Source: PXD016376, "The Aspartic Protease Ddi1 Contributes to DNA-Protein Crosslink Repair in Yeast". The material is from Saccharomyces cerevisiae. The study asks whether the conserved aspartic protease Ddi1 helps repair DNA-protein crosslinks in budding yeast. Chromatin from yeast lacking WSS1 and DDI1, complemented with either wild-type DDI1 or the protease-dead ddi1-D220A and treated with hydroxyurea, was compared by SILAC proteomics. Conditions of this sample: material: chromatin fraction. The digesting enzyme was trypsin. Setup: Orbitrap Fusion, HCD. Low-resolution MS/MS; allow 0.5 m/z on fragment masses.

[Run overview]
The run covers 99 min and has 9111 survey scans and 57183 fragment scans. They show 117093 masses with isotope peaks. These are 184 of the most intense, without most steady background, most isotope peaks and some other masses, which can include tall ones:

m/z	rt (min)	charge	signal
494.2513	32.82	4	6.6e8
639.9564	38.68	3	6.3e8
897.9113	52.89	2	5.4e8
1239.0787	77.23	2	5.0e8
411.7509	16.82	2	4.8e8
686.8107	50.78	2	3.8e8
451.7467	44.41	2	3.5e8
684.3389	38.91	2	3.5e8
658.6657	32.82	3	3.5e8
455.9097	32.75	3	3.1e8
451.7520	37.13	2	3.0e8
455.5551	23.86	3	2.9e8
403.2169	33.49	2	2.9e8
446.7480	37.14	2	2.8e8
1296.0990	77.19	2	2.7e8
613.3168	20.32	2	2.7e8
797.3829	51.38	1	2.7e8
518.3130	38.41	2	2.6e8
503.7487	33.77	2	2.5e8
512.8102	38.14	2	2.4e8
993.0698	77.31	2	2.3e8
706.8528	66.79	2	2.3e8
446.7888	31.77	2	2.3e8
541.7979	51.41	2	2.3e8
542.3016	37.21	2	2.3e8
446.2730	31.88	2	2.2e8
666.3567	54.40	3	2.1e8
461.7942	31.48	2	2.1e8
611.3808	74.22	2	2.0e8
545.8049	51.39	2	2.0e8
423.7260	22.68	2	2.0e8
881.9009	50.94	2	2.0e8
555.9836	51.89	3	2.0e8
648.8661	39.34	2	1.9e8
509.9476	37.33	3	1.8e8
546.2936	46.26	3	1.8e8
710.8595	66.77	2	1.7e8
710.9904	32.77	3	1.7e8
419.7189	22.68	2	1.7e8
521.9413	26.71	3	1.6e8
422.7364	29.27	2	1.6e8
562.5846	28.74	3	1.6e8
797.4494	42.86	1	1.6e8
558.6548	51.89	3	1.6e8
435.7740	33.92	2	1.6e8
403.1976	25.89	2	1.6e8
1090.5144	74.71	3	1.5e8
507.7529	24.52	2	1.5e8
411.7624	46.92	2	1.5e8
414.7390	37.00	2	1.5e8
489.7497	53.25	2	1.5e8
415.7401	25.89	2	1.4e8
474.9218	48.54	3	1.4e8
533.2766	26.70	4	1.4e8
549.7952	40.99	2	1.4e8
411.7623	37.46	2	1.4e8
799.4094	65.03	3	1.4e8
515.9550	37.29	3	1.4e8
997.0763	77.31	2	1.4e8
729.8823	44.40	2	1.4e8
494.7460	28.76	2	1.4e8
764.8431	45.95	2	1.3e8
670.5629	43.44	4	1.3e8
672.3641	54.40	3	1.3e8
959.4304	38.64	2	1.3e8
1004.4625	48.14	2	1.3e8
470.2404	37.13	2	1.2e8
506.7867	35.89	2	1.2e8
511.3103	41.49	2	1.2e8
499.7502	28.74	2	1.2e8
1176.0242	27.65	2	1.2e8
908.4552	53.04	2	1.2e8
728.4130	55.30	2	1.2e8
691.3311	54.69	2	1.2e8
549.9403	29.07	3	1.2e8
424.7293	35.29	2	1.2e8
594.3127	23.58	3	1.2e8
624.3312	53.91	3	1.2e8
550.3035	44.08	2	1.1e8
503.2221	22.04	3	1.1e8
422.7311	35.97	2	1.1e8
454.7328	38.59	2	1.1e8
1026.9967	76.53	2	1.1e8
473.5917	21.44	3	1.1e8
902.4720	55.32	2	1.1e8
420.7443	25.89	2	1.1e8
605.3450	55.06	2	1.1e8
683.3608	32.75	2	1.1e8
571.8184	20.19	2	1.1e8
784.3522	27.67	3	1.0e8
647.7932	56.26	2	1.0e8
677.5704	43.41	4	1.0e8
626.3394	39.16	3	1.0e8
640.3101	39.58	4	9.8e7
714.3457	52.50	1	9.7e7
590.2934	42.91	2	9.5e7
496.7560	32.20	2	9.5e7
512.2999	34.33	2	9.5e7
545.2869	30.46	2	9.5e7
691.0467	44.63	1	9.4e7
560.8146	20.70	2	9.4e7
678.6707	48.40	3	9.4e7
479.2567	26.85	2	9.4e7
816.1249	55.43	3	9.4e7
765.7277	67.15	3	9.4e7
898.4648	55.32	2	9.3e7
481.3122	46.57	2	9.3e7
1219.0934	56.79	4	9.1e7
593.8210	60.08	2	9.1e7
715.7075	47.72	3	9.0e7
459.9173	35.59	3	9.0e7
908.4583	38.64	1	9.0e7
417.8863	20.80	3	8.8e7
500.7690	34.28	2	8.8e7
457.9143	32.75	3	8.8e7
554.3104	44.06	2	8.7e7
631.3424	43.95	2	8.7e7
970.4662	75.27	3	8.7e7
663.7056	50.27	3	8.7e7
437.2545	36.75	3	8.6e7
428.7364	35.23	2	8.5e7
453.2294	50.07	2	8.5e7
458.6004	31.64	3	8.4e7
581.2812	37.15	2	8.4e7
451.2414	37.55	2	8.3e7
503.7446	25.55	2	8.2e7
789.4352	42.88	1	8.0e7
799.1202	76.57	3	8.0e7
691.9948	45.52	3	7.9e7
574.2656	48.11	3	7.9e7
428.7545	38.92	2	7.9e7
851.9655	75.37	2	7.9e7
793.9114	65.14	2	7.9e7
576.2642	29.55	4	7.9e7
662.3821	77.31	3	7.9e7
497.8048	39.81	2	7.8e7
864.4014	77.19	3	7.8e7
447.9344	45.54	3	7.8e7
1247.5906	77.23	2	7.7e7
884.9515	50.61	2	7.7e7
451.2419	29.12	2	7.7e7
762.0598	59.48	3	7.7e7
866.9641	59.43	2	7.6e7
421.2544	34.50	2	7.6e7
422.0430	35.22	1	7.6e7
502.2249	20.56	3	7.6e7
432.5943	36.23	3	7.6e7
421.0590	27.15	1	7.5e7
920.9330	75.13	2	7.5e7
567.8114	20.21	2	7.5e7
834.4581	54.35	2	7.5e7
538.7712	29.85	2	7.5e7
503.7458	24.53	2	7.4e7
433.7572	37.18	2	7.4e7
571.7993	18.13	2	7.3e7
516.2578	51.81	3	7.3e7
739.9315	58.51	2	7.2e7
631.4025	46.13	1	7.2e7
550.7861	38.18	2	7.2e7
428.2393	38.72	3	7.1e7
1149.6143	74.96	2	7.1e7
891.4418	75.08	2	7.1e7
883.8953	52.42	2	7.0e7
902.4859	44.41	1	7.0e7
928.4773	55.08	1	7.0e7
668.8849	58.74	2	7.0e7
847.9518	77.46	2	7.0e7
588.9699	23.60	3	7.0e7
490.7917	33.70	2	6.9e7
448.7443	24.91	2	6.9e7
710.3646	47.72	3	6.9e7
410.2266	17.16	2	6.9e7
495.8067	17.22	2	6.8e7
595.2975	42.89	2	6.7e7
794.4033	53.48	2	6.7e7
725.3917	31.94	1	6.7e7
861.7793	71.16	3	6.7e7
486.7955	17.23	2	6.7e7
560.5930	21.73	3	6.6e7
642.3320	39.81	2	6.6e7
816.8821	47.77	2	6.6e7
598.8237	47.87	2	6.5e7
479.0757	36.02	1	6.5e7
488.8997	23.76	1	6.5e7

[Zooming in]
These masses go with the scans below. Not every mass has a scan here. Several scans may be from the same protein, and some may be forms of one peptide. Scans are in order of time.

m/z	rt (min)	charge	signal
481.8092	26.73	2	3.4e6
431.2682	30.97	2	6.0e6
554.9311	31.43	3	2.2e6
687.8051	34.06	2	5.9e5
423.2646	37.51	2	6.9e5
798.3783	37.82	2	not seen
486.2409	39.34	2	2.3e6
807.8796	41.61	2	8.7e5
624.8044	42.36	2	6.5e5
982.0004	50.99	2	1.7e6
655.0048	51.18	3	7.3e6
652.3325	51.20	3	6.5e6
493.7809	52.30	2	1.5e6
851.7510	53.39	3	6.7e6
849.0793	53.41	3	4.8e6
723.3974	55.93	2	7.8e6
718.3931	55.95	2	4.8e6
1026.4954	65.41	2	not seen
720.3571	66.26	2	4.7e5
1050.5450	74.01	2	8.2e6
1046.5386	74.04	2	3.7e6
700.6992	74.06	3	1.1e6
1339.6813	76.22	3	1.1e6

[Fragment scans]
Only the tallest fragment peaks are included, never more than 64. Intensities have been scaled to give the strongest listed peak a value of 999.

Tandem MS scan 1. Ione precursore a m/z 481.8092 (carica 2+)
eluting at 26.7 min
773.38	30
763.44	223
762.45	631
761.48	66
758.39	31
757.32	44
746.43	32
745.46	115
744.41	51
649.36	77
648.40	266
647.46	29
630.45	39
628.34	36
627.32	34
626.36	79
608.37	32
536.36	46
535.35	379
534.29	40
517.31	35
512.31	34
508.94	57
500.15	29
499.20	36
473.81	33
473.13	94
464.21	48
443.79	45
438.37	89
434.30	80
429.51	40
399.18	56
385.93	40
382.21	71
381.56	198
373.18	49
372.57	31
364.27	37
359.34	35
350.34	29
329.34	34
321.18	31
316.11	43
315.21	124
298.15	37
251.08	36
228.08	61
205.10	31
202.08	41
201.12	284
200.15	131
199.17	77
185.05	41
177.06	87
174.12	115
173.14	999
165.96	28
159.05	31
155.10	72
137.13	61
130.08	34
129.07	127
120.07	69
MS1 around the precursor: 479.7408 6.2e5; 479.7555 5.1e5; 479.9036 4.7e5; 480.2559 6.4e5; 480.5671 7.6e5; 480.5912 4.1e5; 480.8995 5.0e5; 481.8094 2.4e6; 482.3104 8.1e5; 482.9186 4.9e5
Interpretation: SLNLTLR(+10.01)K(+8.01)
ID confidence: confident, 99%
Alternative assignments: none close
Protein: Isocitrate dehydrogenase [NAD] subunit 2, mitochondrial (IDH2, P28241)
Peak identities:
y1 155.10
y2 321.18
y3 434.30
y4 535.35
y5 648.40
y6 762.45
y7(2+) 438.37
b2 201.12
b3 315.21
y1-18 137.13
y4-18 517.31
y5-18 630.45
y6-17 745.46
b3-17 298.15
b5-17 512.31
a2 173.14
prec-18(2+) 473.13
y4+i 536.36
y5+i 649.36
y6-17+i 746.43
y6+i 763.44

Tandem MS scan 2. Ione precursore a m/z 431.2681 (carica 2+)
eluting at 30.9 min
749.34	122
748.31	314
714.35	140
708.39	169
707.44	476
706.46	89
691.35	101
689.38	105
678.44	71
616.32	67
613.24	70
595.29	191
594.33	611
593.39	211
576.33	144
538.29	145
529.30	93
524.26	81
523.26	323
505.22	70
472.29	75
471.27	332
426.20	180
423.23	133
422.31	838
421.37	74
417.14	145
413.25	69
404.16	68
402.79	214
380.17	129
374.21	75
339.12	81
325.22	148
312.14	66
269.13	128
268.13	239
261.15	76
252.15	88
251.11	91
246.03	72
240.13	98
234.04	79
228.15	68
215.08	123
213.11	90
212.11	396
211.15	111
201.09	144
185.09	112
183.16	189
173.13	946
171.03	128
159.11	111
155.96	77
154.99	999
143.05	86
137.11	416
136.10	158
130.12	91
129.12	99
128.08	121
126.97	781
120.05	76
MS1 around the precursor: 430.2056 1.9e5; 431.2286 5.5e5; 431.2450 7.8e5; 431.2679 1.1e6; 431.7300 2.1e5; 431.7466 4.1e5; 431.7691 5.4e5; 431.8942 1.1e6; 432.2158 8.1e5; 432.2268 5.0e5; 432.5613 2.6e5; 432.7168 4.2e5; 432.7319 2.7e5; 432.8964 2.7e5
Interpretation: GPLATPIGK(+8.01)
ID confidence: confident, 99%
Alternative assignments: none close
Protein: Isocitrate dehydrogenase [NAD] subunit 2, mitochondrial (IDH2, P28241)
Peak identities:
y2 212.11
y3 325.22
y5 523.26
y6 594.33
y7 707.44
y8(2+) 402.79
b3 268.13
b4 339.12
y4-18 404.16
y5-18 505.22
y6-18 576.33
a2 126.97
a3 240.13
y1-18 or b2-18 137.11
b2 or y1 154.99
b8-18 or y7-18 689.38
y5+i 524.26
y6+i 595.29
y7+i 708.39

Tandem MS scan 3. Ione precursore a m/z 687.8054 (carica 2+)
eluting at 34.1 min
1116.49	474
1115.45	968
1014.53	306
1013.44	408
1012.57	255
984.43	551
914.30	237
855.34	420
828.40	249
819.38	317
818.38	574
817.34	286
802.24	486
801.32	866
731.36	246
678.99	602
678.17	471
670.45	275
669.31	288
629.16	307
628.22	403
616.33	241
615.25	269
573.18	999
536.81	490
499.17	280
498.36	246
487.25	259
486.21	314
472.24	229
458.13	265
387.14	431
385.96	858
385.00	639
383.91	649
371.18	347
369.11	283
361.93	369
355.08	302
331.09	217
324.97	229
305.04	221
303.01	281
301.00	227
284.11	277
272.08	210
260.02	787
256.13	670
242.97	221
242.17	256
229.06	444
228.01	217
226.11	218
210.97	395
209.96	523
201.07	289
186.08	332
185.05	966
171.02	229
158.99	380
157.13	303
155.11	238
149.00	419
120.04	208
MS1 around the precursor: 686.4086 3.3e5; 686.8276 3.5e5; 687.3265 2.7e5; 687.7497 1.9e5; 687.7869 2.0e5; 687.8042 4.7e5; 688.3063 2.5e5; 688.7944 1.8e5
Interpretation: MQMENIENEAR(+10.01)
ID confidence: confident, 99%
Alternative assignments: none close
Protein: Protein BNI1 (BNI1, P41832)
Peak identities:
y1 185.05
y2 256.13
y4 499.17
y5 628.22
y6(2+) 371.18
y7 855.34
y8 984.43
y9 1115.45
b2 260.02
b2-18 242.17
prec-18(2+) 678.99
y9+i 1116.49

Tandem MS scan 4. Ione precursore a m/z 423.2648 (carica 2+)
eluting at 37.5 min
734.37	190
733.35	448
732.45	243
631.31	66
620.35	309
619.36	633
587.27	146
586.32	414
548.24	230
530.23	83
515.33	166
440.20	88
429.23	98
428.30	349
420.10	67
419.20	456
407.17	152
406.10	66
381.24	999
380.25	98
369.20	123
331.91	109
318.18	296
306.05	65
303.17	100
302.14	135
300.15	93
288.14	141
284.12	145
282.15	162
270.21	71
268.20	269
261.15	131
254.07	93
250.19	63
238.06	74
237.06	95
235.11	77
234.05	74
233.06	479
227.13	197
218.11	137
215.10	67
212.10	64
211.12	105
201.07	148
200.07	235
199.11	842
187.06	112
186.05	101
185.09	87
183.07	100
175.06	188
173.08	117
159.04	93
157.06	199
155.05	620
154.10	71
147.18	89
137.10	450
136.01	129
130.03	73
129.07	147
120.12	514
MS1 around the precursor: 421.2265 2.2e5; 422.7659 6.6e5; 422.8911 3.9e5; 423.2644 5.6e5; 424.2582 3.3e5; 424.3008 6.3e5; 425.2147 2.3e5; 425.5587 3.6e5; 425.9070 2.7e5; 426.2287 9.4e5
Interpretation: IISLTYK(+8.01)
ID confidence: confident, 99%
Alternative assignments: none close
Protein: 26S proteasome regulatory subunit RPN3 (RPN3, P40016)
Peak identities:
y1 155.05
y2 318.18
y3 419.20
y5 619.36
y6 732.45
b2 227.13
y1-18 137.10
y2-18 300.15
a2 199.11
imm(Y) 136.01
y3+i 420.10
y5+i 620.35

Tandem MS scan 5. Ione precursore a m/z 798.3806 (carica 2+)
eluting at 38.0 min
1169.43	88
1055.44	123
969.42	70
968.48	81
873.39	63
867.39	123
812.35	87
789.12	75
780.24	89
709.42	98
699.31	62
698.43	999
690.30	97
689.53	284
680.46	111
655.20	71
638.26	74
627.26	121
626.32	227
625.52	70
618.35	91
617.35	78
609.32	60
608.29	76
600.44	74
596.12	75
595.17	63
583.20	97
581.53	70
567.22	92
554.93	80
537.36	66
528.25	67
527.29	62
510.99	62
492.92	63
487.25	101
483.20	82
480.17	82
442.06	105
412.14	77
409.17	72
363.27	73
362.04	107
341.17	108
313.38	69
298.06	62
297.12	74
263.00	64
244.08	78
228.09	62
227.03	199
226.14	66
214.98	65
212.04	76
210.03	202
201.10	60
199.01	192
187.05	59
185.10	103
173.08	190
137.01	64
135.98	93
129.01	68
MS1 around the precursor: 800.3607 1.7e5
Interpretation: SLPENSTASAASAFDK
ID confidence: confident, 99%
Alternative assignments: none close
Protein: Protein BNI1 (BNI1, P41832)
Peak identities:
y4 480.17
y5 567.22
y6 638.26
y7 709.42
y9 867.39
y10 968.48
y11 1055.44
y11(2+) 528.25
y12 1169.43
y14(2+) 698.43
b2 201.10
y1-18 129.01
y2-18 244.08
a2 173.08

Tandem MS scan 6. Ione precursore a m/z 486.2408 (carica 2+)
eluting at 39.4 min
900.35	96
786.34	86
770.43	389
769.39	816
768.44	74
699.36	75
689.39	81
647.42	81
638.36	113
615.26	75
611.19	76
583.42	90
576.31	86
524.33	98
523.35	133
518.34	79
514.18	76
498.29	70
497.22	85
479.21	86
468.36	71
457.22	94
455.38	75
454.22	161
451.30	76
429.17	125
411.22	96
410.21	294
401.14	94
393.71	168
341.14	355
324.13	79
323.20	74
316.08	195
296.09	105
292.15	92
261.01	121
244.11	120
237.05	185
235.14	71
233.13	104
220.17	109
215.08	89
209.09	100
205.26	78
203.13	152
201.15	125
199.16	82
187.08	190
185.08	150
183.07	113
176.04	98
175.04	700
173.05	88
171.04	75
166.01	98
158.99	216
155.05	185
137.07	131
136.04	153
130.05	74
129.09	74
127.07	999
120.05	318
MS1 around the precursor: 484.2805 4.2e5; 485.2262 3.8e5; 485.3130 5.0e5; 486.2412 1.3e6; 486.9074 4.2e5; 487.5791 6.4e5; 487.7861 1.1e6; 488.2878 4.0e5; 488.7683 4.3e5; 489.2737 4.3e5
Interpretation: AMGEEIWK(+8.01)
ID confidence: confident, 99%
Alternative assignments: none close
Protein: Trafficking protein particle complex subunit BET3 (BET3, P36149)
Peak identities:
y1 155.05
y2 341.14
y3 454.22
y4 583.42
y4(2+) 292.15
y6 769.39
y7 900.35
b2 203.13
y2-18 323.20
y2-17 324.13
b2-18 185.08
a2 175.04
imm(W) 158.99
y6+i 770.43

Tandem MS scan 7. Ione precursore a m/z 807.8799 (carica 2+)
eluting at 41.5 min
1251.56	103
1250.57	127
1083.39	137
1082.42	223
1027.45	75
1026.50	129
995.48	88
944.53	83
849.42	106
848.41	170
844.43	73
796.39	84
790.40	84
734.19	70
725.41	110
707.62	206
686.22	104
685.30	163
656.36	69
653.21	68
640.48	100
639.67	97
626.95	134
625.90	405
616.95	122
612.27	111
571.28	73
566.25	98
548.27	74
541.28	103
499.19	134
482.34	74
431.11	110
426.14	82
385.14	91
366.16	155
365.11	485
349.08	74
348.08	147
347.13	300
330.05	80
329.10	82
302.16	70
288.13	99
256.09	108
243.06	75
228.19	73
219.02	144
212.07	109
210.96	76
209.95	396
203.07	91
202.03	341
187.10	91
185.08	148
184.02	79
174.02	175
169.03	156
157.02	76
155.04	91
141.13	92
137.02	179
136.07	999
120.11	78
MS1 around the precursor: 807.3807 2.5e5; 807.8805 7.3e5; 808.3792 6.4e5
Interpretation: NSYPASFYSVNTEK(+8.01)
ID confidence: confident, 99%
Alternative assignments: none close
Protein: 26S proteasome regulatory subunit RPN3 (RPN3, P40016)
Peak identities:
y1 155.04
y3 385.14
y4 499.19
y6 685.30
y7 848.41
y8 995.48
y9 1082.42
y11 1250.57
y11(2+) 625.90
b2 202.03
b3 365.11
y11-18(2+) 616.95
b2-18 184.02
b2-17 185.08
b3-18 347.13
a2 174.02
imm(F) 120.11
imm(Y) 136.07
b3+i 366.16
y7+i 849.42
y9+i 1083.39
y11+i 1251.56

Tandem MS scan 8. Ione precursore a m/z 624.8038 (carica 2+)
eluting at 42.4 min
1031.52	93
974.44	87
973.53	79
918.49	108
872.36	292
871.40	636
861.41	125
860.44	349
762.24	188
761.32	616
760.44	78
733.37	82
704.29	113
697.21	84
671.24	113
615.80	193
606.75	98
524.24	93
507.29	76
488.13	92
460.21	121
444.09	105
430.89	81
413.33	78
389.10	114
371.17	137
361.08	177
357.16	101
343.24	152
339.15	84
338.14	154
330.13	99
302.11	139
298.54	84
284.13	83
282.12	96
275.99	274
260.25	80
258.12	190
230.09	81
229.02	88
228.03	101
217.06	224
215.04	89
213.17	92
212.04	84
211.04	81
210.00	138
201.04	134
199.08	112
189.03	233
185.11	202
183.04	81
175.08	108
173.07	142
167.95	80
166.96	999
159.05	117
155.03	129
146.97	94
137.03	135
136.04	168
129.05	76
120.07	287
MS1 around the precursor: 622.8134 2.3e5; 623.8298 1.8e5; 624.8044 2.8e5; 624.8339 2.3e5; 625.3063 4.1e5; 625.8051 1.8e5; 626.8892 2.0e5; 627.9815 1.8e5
Interpretation: MGSLVGASDEFK(+8.01)
ID confidence: confident, 99%
Alternative assignments: none close
Protein: Protein BNI1 (BNI1, P41832)
Peak identities:
y1 155.03
y2 302.11
y6 704.29
y7 761.32
y8 860.44
y8(2+) 430.89
y9 973.53
b2 189.03
b3 275.99
b4 389.10
b5 488.13
y2-18 284.13
y3-18 413.33
b3-18 258.12
b4-18 371.17
a4 361.08
a5 460.21
prec-18(2+) 615.80
imm(F) 120.07
y7+i 762.24
y8+i 861.41

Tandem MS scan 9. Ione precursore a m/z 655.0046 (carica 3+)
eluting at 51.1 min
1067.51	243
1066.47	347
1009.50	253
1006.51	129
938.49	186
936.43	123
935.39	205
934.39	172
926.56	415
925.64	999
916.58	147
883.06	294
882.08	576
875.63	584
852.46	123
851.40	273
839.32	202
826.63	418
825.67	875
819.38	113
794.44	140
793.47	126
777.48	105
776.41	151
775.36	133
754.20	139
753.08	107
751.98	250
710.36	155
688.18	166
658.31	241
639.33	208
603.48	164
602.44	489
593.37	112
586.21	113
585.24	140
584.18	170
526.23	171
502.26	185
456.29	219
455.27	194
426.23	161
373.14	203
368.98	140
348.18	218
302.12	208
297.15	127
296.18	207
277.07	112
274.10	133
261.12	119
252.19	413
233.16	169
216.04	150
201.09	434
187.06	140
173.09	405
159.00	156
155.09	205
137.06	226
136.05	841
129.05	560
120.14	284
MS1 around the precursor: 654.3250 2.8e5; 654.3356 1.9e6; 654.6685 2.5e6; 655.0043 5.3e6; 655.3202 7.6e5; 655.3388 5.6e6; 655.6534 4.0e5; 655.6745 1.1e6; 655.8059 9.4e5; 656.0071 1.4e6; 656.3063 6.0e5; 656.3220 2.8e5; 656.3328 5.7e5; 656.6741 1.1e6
Interpretation: ISIFEAVHGSAPDIAGQDK(+8.01)
ID confidence: confident, 99%
Alternative assignments: none close
Protein: Isocitrate dehydrogenase [NAD] subunit 2, mitochondrial (IDH2, P28241)
Peak identities:
y1 155.09
y2(2+) 136.05
y4 455.27
y5 526.23
y6 639.33
y8 851.40
y8(2+) 426.23
y10 1009.50
y11 1066.47
y12(2+) 602.44
y15(2+) 751.98
y16(2+) 825.67
y17(2+) 882.08
y18(2+) 925.64
b2 201.09
b3-18 296.18
b14-18(2+) 710.36
a2 173.09
imm(F) 120.14
y8+i 852.46
y11+i 1067.51

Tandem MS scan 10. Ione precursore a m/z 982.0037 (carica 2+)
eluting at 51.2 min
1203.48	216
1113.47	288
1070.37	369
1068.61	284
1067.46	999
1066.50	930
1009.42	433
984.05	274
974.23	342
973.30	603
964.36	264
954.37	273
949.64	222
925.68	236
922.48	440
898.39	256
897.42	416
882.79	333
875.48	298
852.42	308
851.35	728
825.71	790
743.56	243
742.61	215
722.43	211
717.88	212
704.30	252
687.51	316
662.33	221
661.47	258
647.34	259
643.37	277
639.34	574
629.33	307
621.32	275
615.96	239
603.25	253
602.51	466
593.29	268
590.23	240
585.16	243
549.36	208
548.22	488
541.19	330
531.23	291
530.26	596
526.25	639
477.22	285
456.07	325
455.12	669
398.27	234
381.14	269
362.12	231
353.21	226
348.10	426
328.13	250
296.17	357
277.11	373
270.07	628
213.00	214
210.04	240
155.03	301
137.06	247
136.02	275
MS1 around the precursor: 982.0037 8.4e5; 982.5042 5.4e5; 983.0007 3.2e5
The same neutral mass as scan 9, at another charge and at about the same time. Shared peaks include that scan's y4, y5, y6, y8, y10, y11, y12(2+) and y18(2+).
Interpretation: ISIFEAVHGSAPDIAGQDK(+8.01)
ID confidence: confident, 99%
Alternative assignments: none close
Protein: Isocitrate dehydrogenase [NAD] subunit 2, mitochondrial (IDH2, P28241)
Peak identities:
y1 155.03
y2 270.07
y3 398.27
y4 455.12
y5 526.25
y6 639.34
y8 851.35
y9 922.48
y10 1009.42
y11 1066.50
y12 1203.48
y12(2+) 602.51
y14(2+) 687.51
y18(2+) 925.68
b5 590.23
b8 897.42
b9 954.37
y3-17 381.14
y6-18 621.32
b3-18 296.17
b6-18 643.37
prec-18(2+) 973.30
y8+i 852.42
b8+i 898.39

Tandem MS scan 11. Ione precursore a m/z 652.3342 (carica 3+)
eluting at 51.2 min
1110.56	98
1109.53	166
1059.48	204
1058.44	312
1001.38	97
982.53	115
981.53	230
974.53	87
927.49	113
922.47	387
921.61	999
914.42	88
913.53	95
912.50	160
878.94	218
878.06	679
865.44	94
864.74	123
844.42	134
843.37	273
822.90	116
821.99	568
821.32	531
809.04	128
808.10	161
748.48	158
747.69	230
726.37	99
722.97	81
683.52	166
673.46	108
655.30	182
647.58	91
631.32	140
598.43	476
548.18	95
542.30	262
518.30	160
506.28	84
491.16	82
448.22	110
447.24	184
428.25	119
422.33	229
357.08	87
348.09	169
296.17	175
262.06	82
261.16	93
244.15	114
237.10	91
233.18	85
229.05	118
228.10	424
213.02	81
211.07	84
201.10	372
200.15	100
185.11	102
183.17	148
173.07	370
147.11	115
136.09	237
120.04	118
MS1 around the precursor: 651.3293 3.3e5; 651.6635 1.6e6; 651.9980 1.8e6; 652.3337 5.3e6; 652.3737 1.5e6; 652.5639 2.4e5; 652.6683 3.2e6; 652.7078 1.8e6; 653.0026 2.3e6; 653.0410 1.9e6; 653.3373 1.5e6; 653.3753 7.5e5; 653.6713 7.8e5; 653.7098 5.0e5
Relative to scan 9, the neutral mass is about 8.01 Da lighter. Shared peaks include scan 9's b2. Moved by the same mass: scan 9's y1 to 147.11, y4 to 447.24, y5 to 518.30, y6 to 631.32, y8 to 843.37.
Interpretation: ISIFEAVHGSAPDIAGQDK
ID confidence: confident, 99%
Alternative assignments: none close
Protein: Isocitrate dehydrogenase [NAD] subunit 2, mitochondrial (IDH2, P28241)
Peak identities:
y1 147.11
y4 447.24
y5 518.30
y6 631.32
y8 843.37
y8(2+) 422.33
y10 1001.38
y11 1058.44
y12(2+) 598.43
y14(2+) 683.52
y15(2+) 747.69
y16(2+) 821.32
y17(2+) 878.06
y18(2+) 921.61
b2 201.10
b2-18 183.17
b3-18 296.17
a2 173.07
imm(F) 120.04
y8+i 844.42
y11+i 1059.48

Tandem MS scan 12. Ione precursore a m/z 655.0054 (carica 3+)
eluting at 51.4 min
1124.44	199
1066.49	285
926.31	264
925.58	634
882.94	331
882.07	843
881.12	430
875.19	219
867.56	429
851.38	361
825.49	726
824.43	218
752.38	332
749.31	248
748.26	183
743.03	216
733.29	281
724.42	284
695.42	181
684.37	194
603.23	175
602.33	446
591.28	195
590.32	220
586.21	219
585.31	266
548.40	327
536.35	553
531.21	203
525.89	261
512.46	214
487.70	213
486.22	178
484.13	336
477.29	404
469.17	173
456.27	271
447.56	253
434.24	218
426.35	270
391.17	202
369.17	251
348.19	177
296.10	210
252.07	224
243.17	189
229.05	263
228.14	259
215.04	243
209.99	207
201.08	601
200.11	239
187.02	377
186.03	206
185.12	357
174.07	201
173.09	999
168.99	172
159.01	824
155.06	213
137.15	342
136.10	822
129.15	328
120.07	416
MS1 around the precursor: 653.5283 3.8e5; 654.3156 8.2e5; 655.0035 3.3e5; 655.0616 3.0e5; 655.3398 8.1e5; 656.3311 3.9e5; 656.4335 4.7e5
The same neutral mass as scan 10, at another charge and at about the same time. The peaks in common include that scan's b5, y1, y8, y11, y12(2+) and y18(2+).
Interpretation: ISIFEAVHGSAPDIAGQDK(+8.01)
ID confidence: confident, 99%
Alternative assignments: none close
Protein: Isocitrate dehydrogenase [NAD] subunit 2, mitochondrial (IDH2, P28241)
Peak identities:
y1 155.06
y4(2+) 228.14
y8 851.38
y8(2+) 426.35
y11 1066.49
y12(2+) 602.33
y16(2+) 825.49
y17(2+) 882.07
y18(2+) 925.58
b2 201.08
b5 590.32
y2-18 252.07
y15-18(2+) 743.03
b10-18(2+) 512.46
a2 173.09
imm(F) 120.07

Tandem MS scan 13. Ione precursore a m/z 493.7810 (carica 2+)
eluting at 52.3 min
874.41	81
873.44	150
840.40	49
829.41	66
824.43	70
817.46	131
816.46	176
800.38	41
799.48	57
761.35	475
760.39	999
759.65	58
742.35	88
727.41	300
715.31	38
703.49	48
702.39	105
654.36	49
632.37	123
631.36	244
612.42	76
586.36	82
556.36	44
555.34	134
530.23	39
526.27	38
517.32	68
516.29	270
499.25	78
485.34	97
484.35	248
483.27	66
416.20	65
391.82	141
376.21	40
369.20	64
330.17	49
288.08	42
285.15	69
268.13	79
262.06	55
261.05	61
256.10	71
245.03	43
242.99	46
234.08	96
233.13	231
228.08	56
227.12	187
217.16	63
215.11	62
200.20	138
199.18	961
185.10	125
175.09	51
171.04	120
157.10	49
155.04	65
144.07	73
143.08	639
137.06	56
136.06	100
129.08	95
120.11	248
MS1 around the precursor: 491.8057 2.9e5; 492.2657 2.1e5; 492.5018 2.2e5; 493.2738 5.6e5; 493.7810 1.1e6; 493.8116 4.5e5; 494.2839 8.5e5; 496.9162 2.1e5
Interpretation: LIEDFLAR(+10.01)
ID confidence: confident, 99%
Alternative assignments: none close
Protein: Trafficking protein particle complex subunit BET3 (BET3, P36149)
Peak identities:
y1 185.10
y2 256.10
y3 369.20
y4 516.29
y5 631.36
y6 760.39
y7 873.44
b2 227.12
y4-17 499.25
y6-18 742.35
a2 199.18
imm(F) 120.11
y4+i 517.32
y5+i 632.37
y6+i 761.35
y7+i 874.41

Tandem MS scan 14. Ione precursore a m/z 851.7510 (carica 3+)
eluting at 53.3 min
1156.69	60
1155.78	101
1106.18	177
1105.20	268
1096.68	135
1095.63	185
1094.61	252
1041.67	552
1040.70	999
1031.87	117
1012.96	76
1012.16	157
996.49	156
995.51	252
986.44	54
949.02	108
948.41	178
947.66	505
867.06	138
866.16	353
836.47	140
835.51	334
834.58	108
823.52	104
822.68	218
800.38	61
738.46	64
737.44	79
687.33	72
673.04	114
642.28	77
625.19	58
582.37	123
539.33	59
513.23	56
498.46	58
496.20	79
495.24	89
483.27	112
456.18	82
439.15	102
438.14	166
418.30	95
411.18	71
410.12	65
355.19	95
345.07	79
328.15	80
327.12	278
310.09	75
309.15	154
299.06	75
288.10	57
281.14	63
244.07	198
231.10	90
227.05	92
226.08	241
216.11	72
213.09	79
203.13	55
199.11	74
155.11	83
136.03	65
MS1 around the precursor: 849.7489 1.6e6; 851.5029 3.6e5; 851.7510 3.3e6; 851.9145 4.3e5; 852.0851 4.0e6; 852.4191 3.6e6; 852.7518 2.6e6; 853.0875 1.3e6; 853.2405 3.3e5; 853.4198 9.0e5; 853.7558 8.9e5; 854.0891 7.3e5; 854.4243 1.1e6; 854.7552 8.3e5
Interpretation: ENTEGEYSGIEHIVC(+57.02)PGVVQSIK(+8.01)
ID confidence: confident, 99%
Alternative assignments: none close
Protein: Isocitrate dehydrogenase [NAD] subunit 2, mitochondrial (IDH2, P28241)
Peak identities:
y1 155.11
y3 355.19
y4 483.27
y5 582.37
y8 835.51
y8(2+) 418.30
y9 995.51
y9(2+) 498.46
y10 1094.61
y12(2+) 673.04
y13(2+) 737.44
y15(2+) 822.68
y16(2+) 866.16
y17(2+) 947.66
y18(2+) 1012.16
y19(2+) 1040.70
y20(2+) 1105.20
y21(2+) 1155.78
b2 244.07
b3 345.07
b18(2+) 986.44
b2-18 226.08
b3-18 327.12
b4-18 456.18
b5-18 513.23
b6-18 642.28
a2 216.11
imm(Y) 136.03
y8+i 836.47
y9+i 996.49
y10+i 1095.63

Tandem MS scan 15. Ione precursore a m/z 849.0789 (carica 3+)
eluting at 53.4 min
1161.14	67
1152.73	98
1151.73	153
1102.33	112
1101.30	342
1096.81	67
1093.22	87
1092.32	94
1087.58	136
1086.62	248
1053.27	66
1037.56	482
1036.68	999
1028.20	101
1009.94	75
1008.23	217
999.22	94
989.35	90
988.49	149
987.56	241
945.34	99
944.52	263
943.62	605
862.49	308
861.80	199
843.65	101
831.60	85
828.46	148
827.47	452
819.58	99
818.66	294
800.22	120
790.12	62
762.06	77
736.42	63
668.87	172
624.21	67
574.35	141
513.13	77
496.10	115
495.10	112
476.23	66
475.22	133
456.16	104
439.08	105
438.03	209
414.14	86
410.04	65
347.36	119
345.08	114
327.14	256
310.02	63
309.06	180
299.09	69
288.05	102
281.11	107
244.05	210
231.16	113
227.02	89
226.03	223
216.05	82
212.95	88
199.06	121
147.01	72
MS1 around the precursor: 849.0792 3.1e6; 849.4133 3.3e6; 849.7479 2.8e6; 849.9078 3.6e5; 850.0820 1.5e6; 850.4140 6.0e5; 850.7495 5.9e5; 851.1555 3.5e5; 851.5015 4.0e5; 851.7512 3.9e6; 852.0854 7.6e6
Compared with scan 14, the neutral mass is about 8.02 Da lighter. Recurring here: that scan's b2 and b3. Shifted by that mass: scan 14's y1 to 147.01, y3 to 347.36, y4 to 475.22, y5 to 574.35, y8 to 827.47.
Interpretation: ENTEGEYSGIEHIVC(+57.02)PGVVQSIK
ID confidence: confident, 99%
Alternative assignments: none close
Protein: Isocitrate dehydrogenase [NAD] subunit 2, mitochondrial (IDH2, P28241)
Peak identities:
y1 147.01
y3 347.36
y4 475.22
y5 574.35
y8 827.47
y9 987.56
y10 1086.62
y12(2+) 668.87
y14(2+) 790.12
y15(2+) 818.66
y16(2+) 861.80
y17(2+) 943.62
y18(2+) 1008.23
y19(2+) 1036.68
y20(2+) 1101.30
y21(2+) 1151.73
b2 244.05
b3 345.08
b2-18 226.03
b3-18 327.14
b4-18 456.16
b5-18 513.13
a2 216.05
y8+i 828.46
y9+i 988.49
y10+i 1087.58

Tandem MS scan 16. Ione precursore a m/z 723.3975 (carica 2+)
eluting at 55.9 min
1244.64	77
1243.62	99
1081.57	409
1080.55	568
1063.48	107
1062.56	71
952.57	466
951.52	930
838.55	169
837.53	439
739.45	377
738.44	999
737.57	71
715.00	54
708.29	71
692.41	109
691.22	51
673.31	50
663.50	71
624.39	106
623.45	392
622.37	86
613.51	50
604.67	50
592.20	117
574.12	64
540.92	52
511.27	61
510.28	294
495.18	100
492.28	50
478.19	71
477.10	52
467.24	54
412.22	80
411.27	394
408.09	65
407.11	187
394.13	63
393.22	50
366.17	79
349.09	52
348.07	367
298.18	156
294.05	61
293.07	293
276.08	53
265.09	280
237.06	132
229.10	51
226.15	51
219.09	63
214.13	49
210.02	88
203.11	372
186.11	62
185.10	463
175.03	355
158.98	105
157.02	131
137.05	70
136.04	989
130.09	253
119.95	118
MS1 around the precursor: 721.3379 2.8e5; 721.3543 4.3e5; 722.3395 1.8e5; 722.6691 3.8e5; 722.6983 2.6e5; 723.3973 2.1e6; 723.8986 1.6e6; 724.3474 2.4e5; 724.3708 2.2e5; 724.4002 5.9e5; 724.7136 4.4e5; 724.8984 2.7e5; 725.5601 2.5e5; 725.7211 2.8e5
Interpretation: TTYENVDLVLIR(+10.01)
ID confidence: confident, 99%
Alternative assignments: none close
Protein: Isocitrate dehydrogenase [NAD] subunit 2, mitochondrial (IDH2, P28241)
Peak identities:
y1 185.10
y2 298.18
y3 411.27
y4 510.28
y5 623.45
y6 738.44
y7 837.53
y8 951.52
y9 1080.55
y9(2+) 540.92
y10 1243.62
y10(2+) 622.37
b2 203.11
b3 366.17
b4 495.18
b6 708.29
y3-18 393.22
y4-18 492.28
y9-18 1062.56
y9-17 1063.48
b3-18 348.07
b4-18 477.10
b4-17 478.19
b5-17 592.20
b6-17 691.22
a2 175.03
a4 467.24
imm(Y) 136.04
y3+i 412.22
y4+i 511.27
y5+i 624.39
y6+i 739.45
y7+i 838.55
y8+i 952.57
y9+i 1081.57

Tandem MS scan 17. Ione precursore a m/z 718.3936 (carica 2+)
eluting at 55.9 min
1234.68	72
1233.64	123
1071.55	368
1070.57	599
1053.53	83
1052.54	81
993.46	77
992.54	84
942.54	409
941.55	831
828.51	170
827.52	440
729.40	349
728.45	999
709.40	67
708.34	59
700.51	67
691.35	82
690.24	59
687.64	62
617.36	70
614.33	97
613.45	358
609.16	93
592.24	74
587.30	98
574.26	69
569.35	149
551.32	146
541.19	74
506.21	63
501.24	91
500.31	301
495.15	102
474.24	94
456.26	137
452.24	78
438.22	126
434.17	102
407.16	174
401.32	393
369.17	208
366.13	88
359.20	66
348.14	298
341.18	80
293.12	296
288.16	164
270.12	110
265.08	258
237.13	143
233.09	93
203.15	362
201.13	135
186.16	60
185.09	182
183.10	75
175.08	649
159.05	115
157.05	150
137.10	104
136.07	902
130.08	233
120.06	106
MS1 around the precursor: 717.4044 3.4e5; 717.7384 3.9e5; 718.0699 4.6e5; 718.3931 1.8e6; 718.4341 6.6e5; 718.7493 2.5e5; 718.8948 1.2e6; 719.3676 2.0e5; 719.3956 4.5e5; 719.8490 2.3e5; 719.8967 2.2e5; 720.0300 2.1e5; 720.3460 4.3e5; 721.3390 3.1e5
Compared with scan 16, this peptide measures about 10.01 Da lighter. Recurring here: scan 16's b2, b3, b4 and b6. Shifted by that mass: that scan's y2 to 288.16, y3 to 401.32, y4 to 500.31, y5 to 613.45, y6 to 728.45.
Interpretation: TTYENVDLVLIR
ID confidence: confident, 99%
Alternative assignments: none close
Protein: Isocitrate dehydrogenase [NAD] subunit 2, mitochondrial (IDH2, P28241)
Peak identities:
y2 288.16
y3 401.32
y4 500.31
y5 613.45
y6 728.45
y7 827.52
y8 941.55
y9 1070.57
y10 1233.64
y10(2+) 617.36
b2 203.15
b3 366.13
b4 495.15
b5 609.16
b6 708.34
y1-18 157.05
y2-18 270.12
y9-18 1052.54
y9-17 1053.53
b2-18 185.09
b3-18 348.14
b5-17 592.24
b6-18 690.24
b6-17 691.35
y1 or a2 175.08
prec-18(2+) 709.40
imm(Y) 136.07
y4+i 501.24
y5+i 614.33
y6+i 729.40
y7+i 828.51
y8+i 942.54
y9+i 1071.55
y10+i 1234.68

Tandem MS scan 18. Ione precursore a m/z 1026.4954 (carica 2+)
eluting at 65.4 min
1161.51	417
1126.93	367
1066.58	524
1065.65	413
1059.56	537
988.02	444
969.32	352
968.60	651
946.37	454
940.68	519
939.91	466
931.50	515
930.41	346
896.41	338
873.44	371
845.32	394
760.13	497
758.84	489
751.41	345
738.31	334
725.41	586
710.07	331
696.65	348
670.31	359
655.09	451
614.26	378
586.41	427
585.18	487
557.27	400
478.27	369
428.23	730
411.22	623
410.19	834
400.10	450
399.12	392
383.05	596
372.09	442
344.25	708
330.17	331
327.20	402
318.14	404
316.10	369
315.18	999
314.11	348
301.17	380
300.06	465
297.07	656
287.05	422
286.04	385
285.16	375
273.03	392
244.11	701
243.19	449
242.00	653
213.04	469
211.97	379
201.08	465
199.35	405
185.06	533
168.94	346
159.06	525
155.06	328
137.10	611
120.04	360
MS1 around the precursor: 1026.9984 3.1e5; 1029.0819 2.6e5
Interpretation: ASNVAFAYDLSDLQELC(+57.02)K(+8.01)
ID confidence: likely, 75%
Alternative assignments: none close
Protein: Phosphate metabolism protein 7 (PHM7, Q12252), if the peptide is right
Peak identities:
y1 155.06
y2 315.18
y3 428.23
y4 557.27
b2 159.06
b3 273.03
b4 372.09
y1-18 137.10
y3-18 410.19
imm(F) 120.04

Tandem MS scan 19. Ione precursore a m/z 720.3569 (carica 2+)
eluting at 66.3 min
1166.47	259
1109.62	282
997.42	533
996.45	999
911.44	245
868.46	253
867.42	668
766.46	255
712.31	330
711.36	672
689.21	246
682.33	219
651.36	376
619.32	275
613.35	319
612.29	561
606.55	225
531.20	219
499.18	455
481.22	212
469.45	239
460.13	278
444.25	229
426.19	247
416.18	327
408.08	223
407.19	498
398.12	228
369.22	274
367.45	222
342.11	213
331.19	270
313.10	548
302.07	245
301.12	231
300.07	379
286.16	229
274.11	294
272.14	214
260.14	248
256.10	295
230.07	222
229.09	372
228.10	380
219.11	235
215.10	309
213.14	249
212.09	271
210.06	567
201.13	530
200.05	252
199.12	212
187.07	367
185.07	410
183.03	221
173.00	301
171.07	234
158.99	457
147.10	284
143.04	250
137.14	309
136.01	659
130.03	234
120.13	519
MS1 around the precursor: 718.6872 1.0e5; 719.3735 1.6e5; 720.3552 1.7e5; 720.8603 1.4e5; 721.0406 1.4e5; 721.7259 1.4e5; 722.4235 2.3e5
Interpretation: DGTGLETDMIFLK
ID confidence: confident, 99%
Alternative assignments: none close
Protein: Nuclear polyadenylated RNA-binding protein 3 (NAB3, P38996)
Peak identities:
y1 147.10
y2 260.14
y3 407.19
y5 651.36
y6 766.46
y7 867.42
y8 996.45
y8(2+) 499.18
y9 1109.62
y10 1166.47
b2 173.00
b3 274.11
b4 331.19
b5 444.25
y1-17 130.03
b3-18 256.10
b4-18 313.10
b5-18 426.19
a5 416.18
prec-18(2+) 711.36
imm(F) 120.13
y7+i 868.46
y8+i 997.42

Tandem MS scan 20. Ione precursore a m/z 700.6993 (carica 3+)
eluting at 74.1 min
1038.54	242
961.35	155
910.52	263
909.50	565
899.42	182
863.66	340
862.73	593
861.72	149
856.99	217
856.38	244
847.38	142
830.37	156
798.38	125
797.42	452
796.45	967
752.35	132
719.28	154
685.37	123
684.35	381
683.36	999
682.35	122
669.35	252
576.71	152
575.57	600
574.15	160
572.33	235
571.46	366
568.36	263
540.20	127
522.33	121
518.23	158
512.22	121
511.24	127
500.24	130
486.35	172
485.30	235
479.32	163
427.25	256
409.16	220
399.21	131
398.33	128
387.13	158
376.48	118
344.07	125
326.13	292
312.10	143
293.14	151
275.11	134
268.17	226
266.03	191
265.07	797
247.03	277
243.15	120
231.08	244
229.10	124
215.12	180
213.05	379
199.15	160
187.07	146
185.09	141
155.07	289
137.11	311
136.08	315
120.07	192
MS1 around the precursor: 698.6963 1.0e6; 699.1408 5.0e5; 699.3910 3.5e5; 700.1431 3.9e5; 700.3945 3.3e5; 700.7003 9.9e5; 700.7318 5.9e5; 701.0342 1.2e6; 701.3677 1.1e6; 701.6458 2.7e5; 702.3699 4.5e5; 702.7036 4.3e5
Interpretation: EYPDLTLETELIDNSVLK(+8.01)
ID confidence: confident, 99%
Alternative assignments: none close
Protein: Isocitrate dehydrogenase [NAD] subunit 2, mitochondrial (IDH2, P28241)
Peak identities:
y1 155.07
y2 268.17
y5 568.36
y6 683.36
y7 796.45
y8 909.50
y9 1038.54
b2 293.14
b6 719.28
b8 961.35
b2-18 275.11
a2 265.07
imm(Y) 136.08
y6+i 684.35
y7+i 797.42
y8+i 910.52

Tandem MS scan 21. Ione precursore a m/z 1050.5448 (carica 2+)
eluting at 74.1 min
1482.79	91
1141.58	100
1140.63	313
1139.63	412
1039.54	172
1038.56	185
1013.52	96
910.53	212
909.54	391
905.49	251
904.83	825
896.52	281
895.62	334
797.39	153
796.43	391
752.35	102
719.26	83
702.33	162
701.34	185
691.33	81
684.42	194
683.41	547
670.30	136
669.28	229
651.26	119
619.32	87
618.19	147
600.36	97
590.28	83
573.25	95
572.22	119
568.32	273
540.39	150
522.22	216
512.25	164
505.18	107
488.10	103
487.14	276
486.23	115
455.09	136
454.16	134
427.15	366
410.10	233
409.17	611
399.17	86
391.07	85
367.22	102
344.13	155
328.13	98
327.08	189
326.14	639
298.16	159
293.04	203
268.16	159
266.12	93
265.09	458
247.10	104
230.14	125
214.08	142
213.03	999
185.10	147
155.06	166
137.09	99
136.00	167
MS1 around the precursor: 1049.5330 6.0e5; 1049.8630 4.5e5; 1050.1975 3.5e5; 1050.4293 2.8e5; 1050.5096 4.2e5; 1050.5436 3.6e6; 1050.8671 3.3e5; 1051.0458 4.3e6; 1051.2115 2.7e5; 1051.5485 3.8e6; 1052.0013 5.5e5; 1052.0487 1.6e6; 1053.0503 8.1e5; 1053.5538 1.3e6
The same neutral mass as scan 20, in a different charge state and at about the same time. Recurring here: that scan's b6, y1, y2, y5, y6, y7, y8 and y9.
Interpretation: EYPDLTLETELIDNSVLK(+8.01)
ID confidence: confident, 99%
Alternative assignments: none close
Protein: Isocitrate dehydrogenase [NAD] subunit 2, mitochondrial (IDH2, P28241)
Peak identities:
y1 155.06
y2 268.16
y3 367.22
y4 454.16
y5 568.32
y6 683.41
y7 796.43
y8 909.54
y9 1038.56
y10 1139.63
y13 1482.79
y16(2+) 904.83
b2 293.04
b4 505.18
b5 618.19
b6 719.26
y16-18(2+) 895.62
b4-18 487.14
b6-18 701.34
a2 265.09
a5 590.28
a6 or y12(2+) 691.33
imm(Y) 136.00
b4-18+i 488.10
y6+i 684.42
y7+i 797.39
y8+i 910.53
y10+i 1140.63

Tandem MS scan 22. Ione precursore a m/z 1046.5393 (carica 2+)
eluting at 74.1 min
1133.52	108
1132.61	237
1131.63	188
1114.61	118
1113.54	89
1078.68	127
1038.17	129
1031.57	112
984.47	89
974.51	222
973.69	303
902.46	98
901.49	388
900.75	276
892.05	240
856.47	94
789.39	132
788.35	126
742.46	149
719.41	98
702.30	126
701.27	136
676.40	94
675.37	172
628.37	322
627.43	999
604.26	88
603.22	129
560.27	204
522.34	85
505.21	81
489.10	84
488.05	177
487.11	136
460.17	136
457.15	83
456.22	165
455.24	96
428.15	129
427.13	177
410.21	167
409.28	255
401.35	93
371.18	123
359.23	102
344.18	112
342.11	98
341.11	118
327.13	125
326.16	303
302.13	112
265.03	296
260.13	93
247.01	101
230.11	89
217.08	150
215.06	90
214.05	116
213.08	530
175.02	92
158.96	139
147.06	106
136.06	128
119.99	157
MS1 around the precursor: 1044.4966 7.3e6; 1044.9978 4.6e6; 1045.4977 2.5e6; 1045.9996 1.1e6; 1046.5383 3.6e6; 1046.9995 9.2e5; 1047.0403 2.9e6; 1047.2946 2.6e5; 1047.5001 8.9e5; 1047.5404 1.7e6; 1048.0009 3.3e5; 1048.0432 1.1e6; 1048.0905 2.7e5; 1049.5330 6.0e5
Relative to scan 21, the neutral mass is about 8.01 Da lighter. The peaks in common include scan 21's b4 and b6. Moved by the same mass: scan 21's y1 to 147.06, y2 to 260.13, y3 to 359.23, y5 to 560.27, y6 to 675.37.
Interpretation: EYPDLTLETELIDNSVLK
ID confidence: confident, 99%
Alternative assignments: none close
Protein: Isocitrate dehydrogenase [NAD] subunit 2, mitochondrial (IDH2, P28241)
Peak identities:
y1 147.06
y2 260.13
y3 359.23
y5 560.27
y6 675.37
y7 788.35
y8 901.49
y10 1131.63
y16(2+) 900.75
b4 505.21
b6 719.41
y10-17 1114.61
b4-18 487.11
b6-18 701.27
a2 265.03
imm(Y) 136.06
y6+i 676.40
y8+i 902.46

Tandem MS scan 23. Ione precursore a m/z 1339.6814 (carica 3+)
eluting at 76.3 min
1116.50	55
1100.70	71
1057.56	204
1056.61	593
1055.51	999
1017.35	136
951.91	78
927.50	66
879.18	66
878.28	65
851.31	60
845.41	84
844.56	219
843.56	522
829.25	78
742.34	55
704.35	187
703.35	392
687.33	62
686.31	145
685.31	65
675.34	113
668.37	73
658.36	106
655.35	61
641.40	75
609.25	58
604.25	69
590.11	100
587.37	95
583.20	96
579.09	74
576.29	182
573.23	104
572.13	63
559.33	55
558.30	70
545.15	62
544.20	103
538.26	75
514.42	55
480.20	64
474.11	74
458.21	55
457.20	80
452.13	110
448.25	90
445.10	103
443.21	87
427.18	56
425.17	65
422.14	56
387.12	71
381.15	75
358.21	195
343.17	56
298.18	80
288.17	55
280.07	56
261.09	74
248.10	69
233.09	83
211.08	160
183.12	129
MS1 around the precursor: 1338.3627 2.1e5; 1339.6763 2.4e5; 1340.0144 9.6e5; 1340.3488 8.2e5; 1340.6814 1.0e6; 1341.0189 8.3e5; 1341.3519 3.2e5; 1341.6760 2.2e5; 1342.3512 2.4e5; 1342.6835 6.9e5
Interpretation: IFSAANVPIEWESC(+57.02)DVSPIFVN(+0.98)GLTTIPDPAVQSITK
ID confidence: probable, 90%
Alternative assignments: none close
Protein: Isocitrate dehydrogenase [NAD] subunit 2, mitochondrial (IDH2, P28241)
Peak identities:
y2 248.10
y4 448.25
y5 576.29
y6 675.34
y8 843.56
y10 1055.51
y14(2+) 742.34
b2 261.09
b6 604.25
b7 703.35
b9(2+) 457.20
y3-18 343.17
y5-18 558.30
y6-17 658.36
b7-18 685.31
a2 233.09
b7-17 or y13(2+) 686.31
b7+i 704.35
y8+i 844.56

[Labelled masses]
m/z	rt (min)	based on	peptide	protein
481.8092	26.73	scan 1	SLNLTLR(+10.01)K(+8.01)	IDH2
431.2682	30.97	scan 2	GPLATPIGK(+8.01)	IDH2
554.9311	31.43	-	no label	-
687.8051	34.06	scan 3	MQMENIENEAR(+10.01)	BNI1
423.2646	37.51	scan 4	IISLTYK(+8.01)	RPN3
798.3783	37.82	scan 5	SLPENSTASAASAFDK	BNI1
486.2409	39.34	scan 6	AMGEEIWK(+8.01)	BET3
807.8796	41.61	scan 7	NSYPASFYSVNTEK(+8.01)	RPN3
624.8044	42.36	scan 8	MGSLVGASDEFK(+8.01)	BNI1
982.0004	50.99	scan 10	ISIFEAVHGSAPDIAGQDK(+8.01)	IDH2
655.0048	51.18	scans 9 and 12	ISIFEAVHGSAPDIAGQDK(+8.01)	IDH2
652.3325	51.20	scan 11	ISIFEAVHGSAPDIAGQDK	IDH2
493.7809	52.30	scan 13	LIEDFLAR(+10.01)	BET3
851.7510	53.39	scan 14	ENTEGEYSGIEHIVC(+57.02)PGVVQSIK(+8.01)	IDH2
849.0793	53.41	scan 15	ENTEGEYSGIEHIVC(+57.02)PGVVQSIK	IDH2
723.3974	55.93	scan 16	TTYENVDLVLIR(+10.01)	IDH2
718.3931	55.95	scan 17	TTYENVDLVLIR	IDH2
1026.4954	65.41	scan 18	ASNVAFAYDLSDLQELC(+57.02)K(+8.01) (uncertain)	PHM7, if the peptide is right
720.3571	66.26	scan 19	DGTGLETDMIFLK	NAB3
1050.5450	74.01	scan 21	EYPDLTLETELIDNSVLK(+8.01)	IDH2
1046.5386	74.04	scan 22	EYPDLTLETELIDNSVLK	IDH2
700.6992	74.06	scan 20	EYPDLTLETELIDNSVLK(+8.01)	IDH2
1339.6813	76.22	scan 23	IFSAANVPIEWESC(+57.02)DVSPIFVN(+0.98)GLTTIPDPAVQSITK	IDH2

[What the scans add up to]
- Scans 1, 2, 9, 10, 11, 12, 14, 15, 16, 17, 20, 21, 22 and 23: 7 peptides of Isocitrate dehydrogenase [NAD] subunit 2, mitochondrial (IDH2, P28241). These scans cover residues 58-94, 101-109, 113-120, 139-173, 225-242 and 289-307 of its 369 residues.
- Scans 3, 5 and 8: 3 peptides of Protein BNI1 (BNI1, P41832). These scans cover residues 527-538, 872-882 and 1170-1185 of its 1953 residues.
- Scans 4 and 7: 2 peptides of 26S proteasome regulatory subunit RPN3 (RPN3, P40016). These scans cover residues 112-125 and 394-400 of its 523 residues.
- Scans 6 and 13: 2 peptides of Trafficking protein particle complex subunit BET3 (BET3, P36149). These scans cover residues 12-19 and 67-74 of its 193 residues.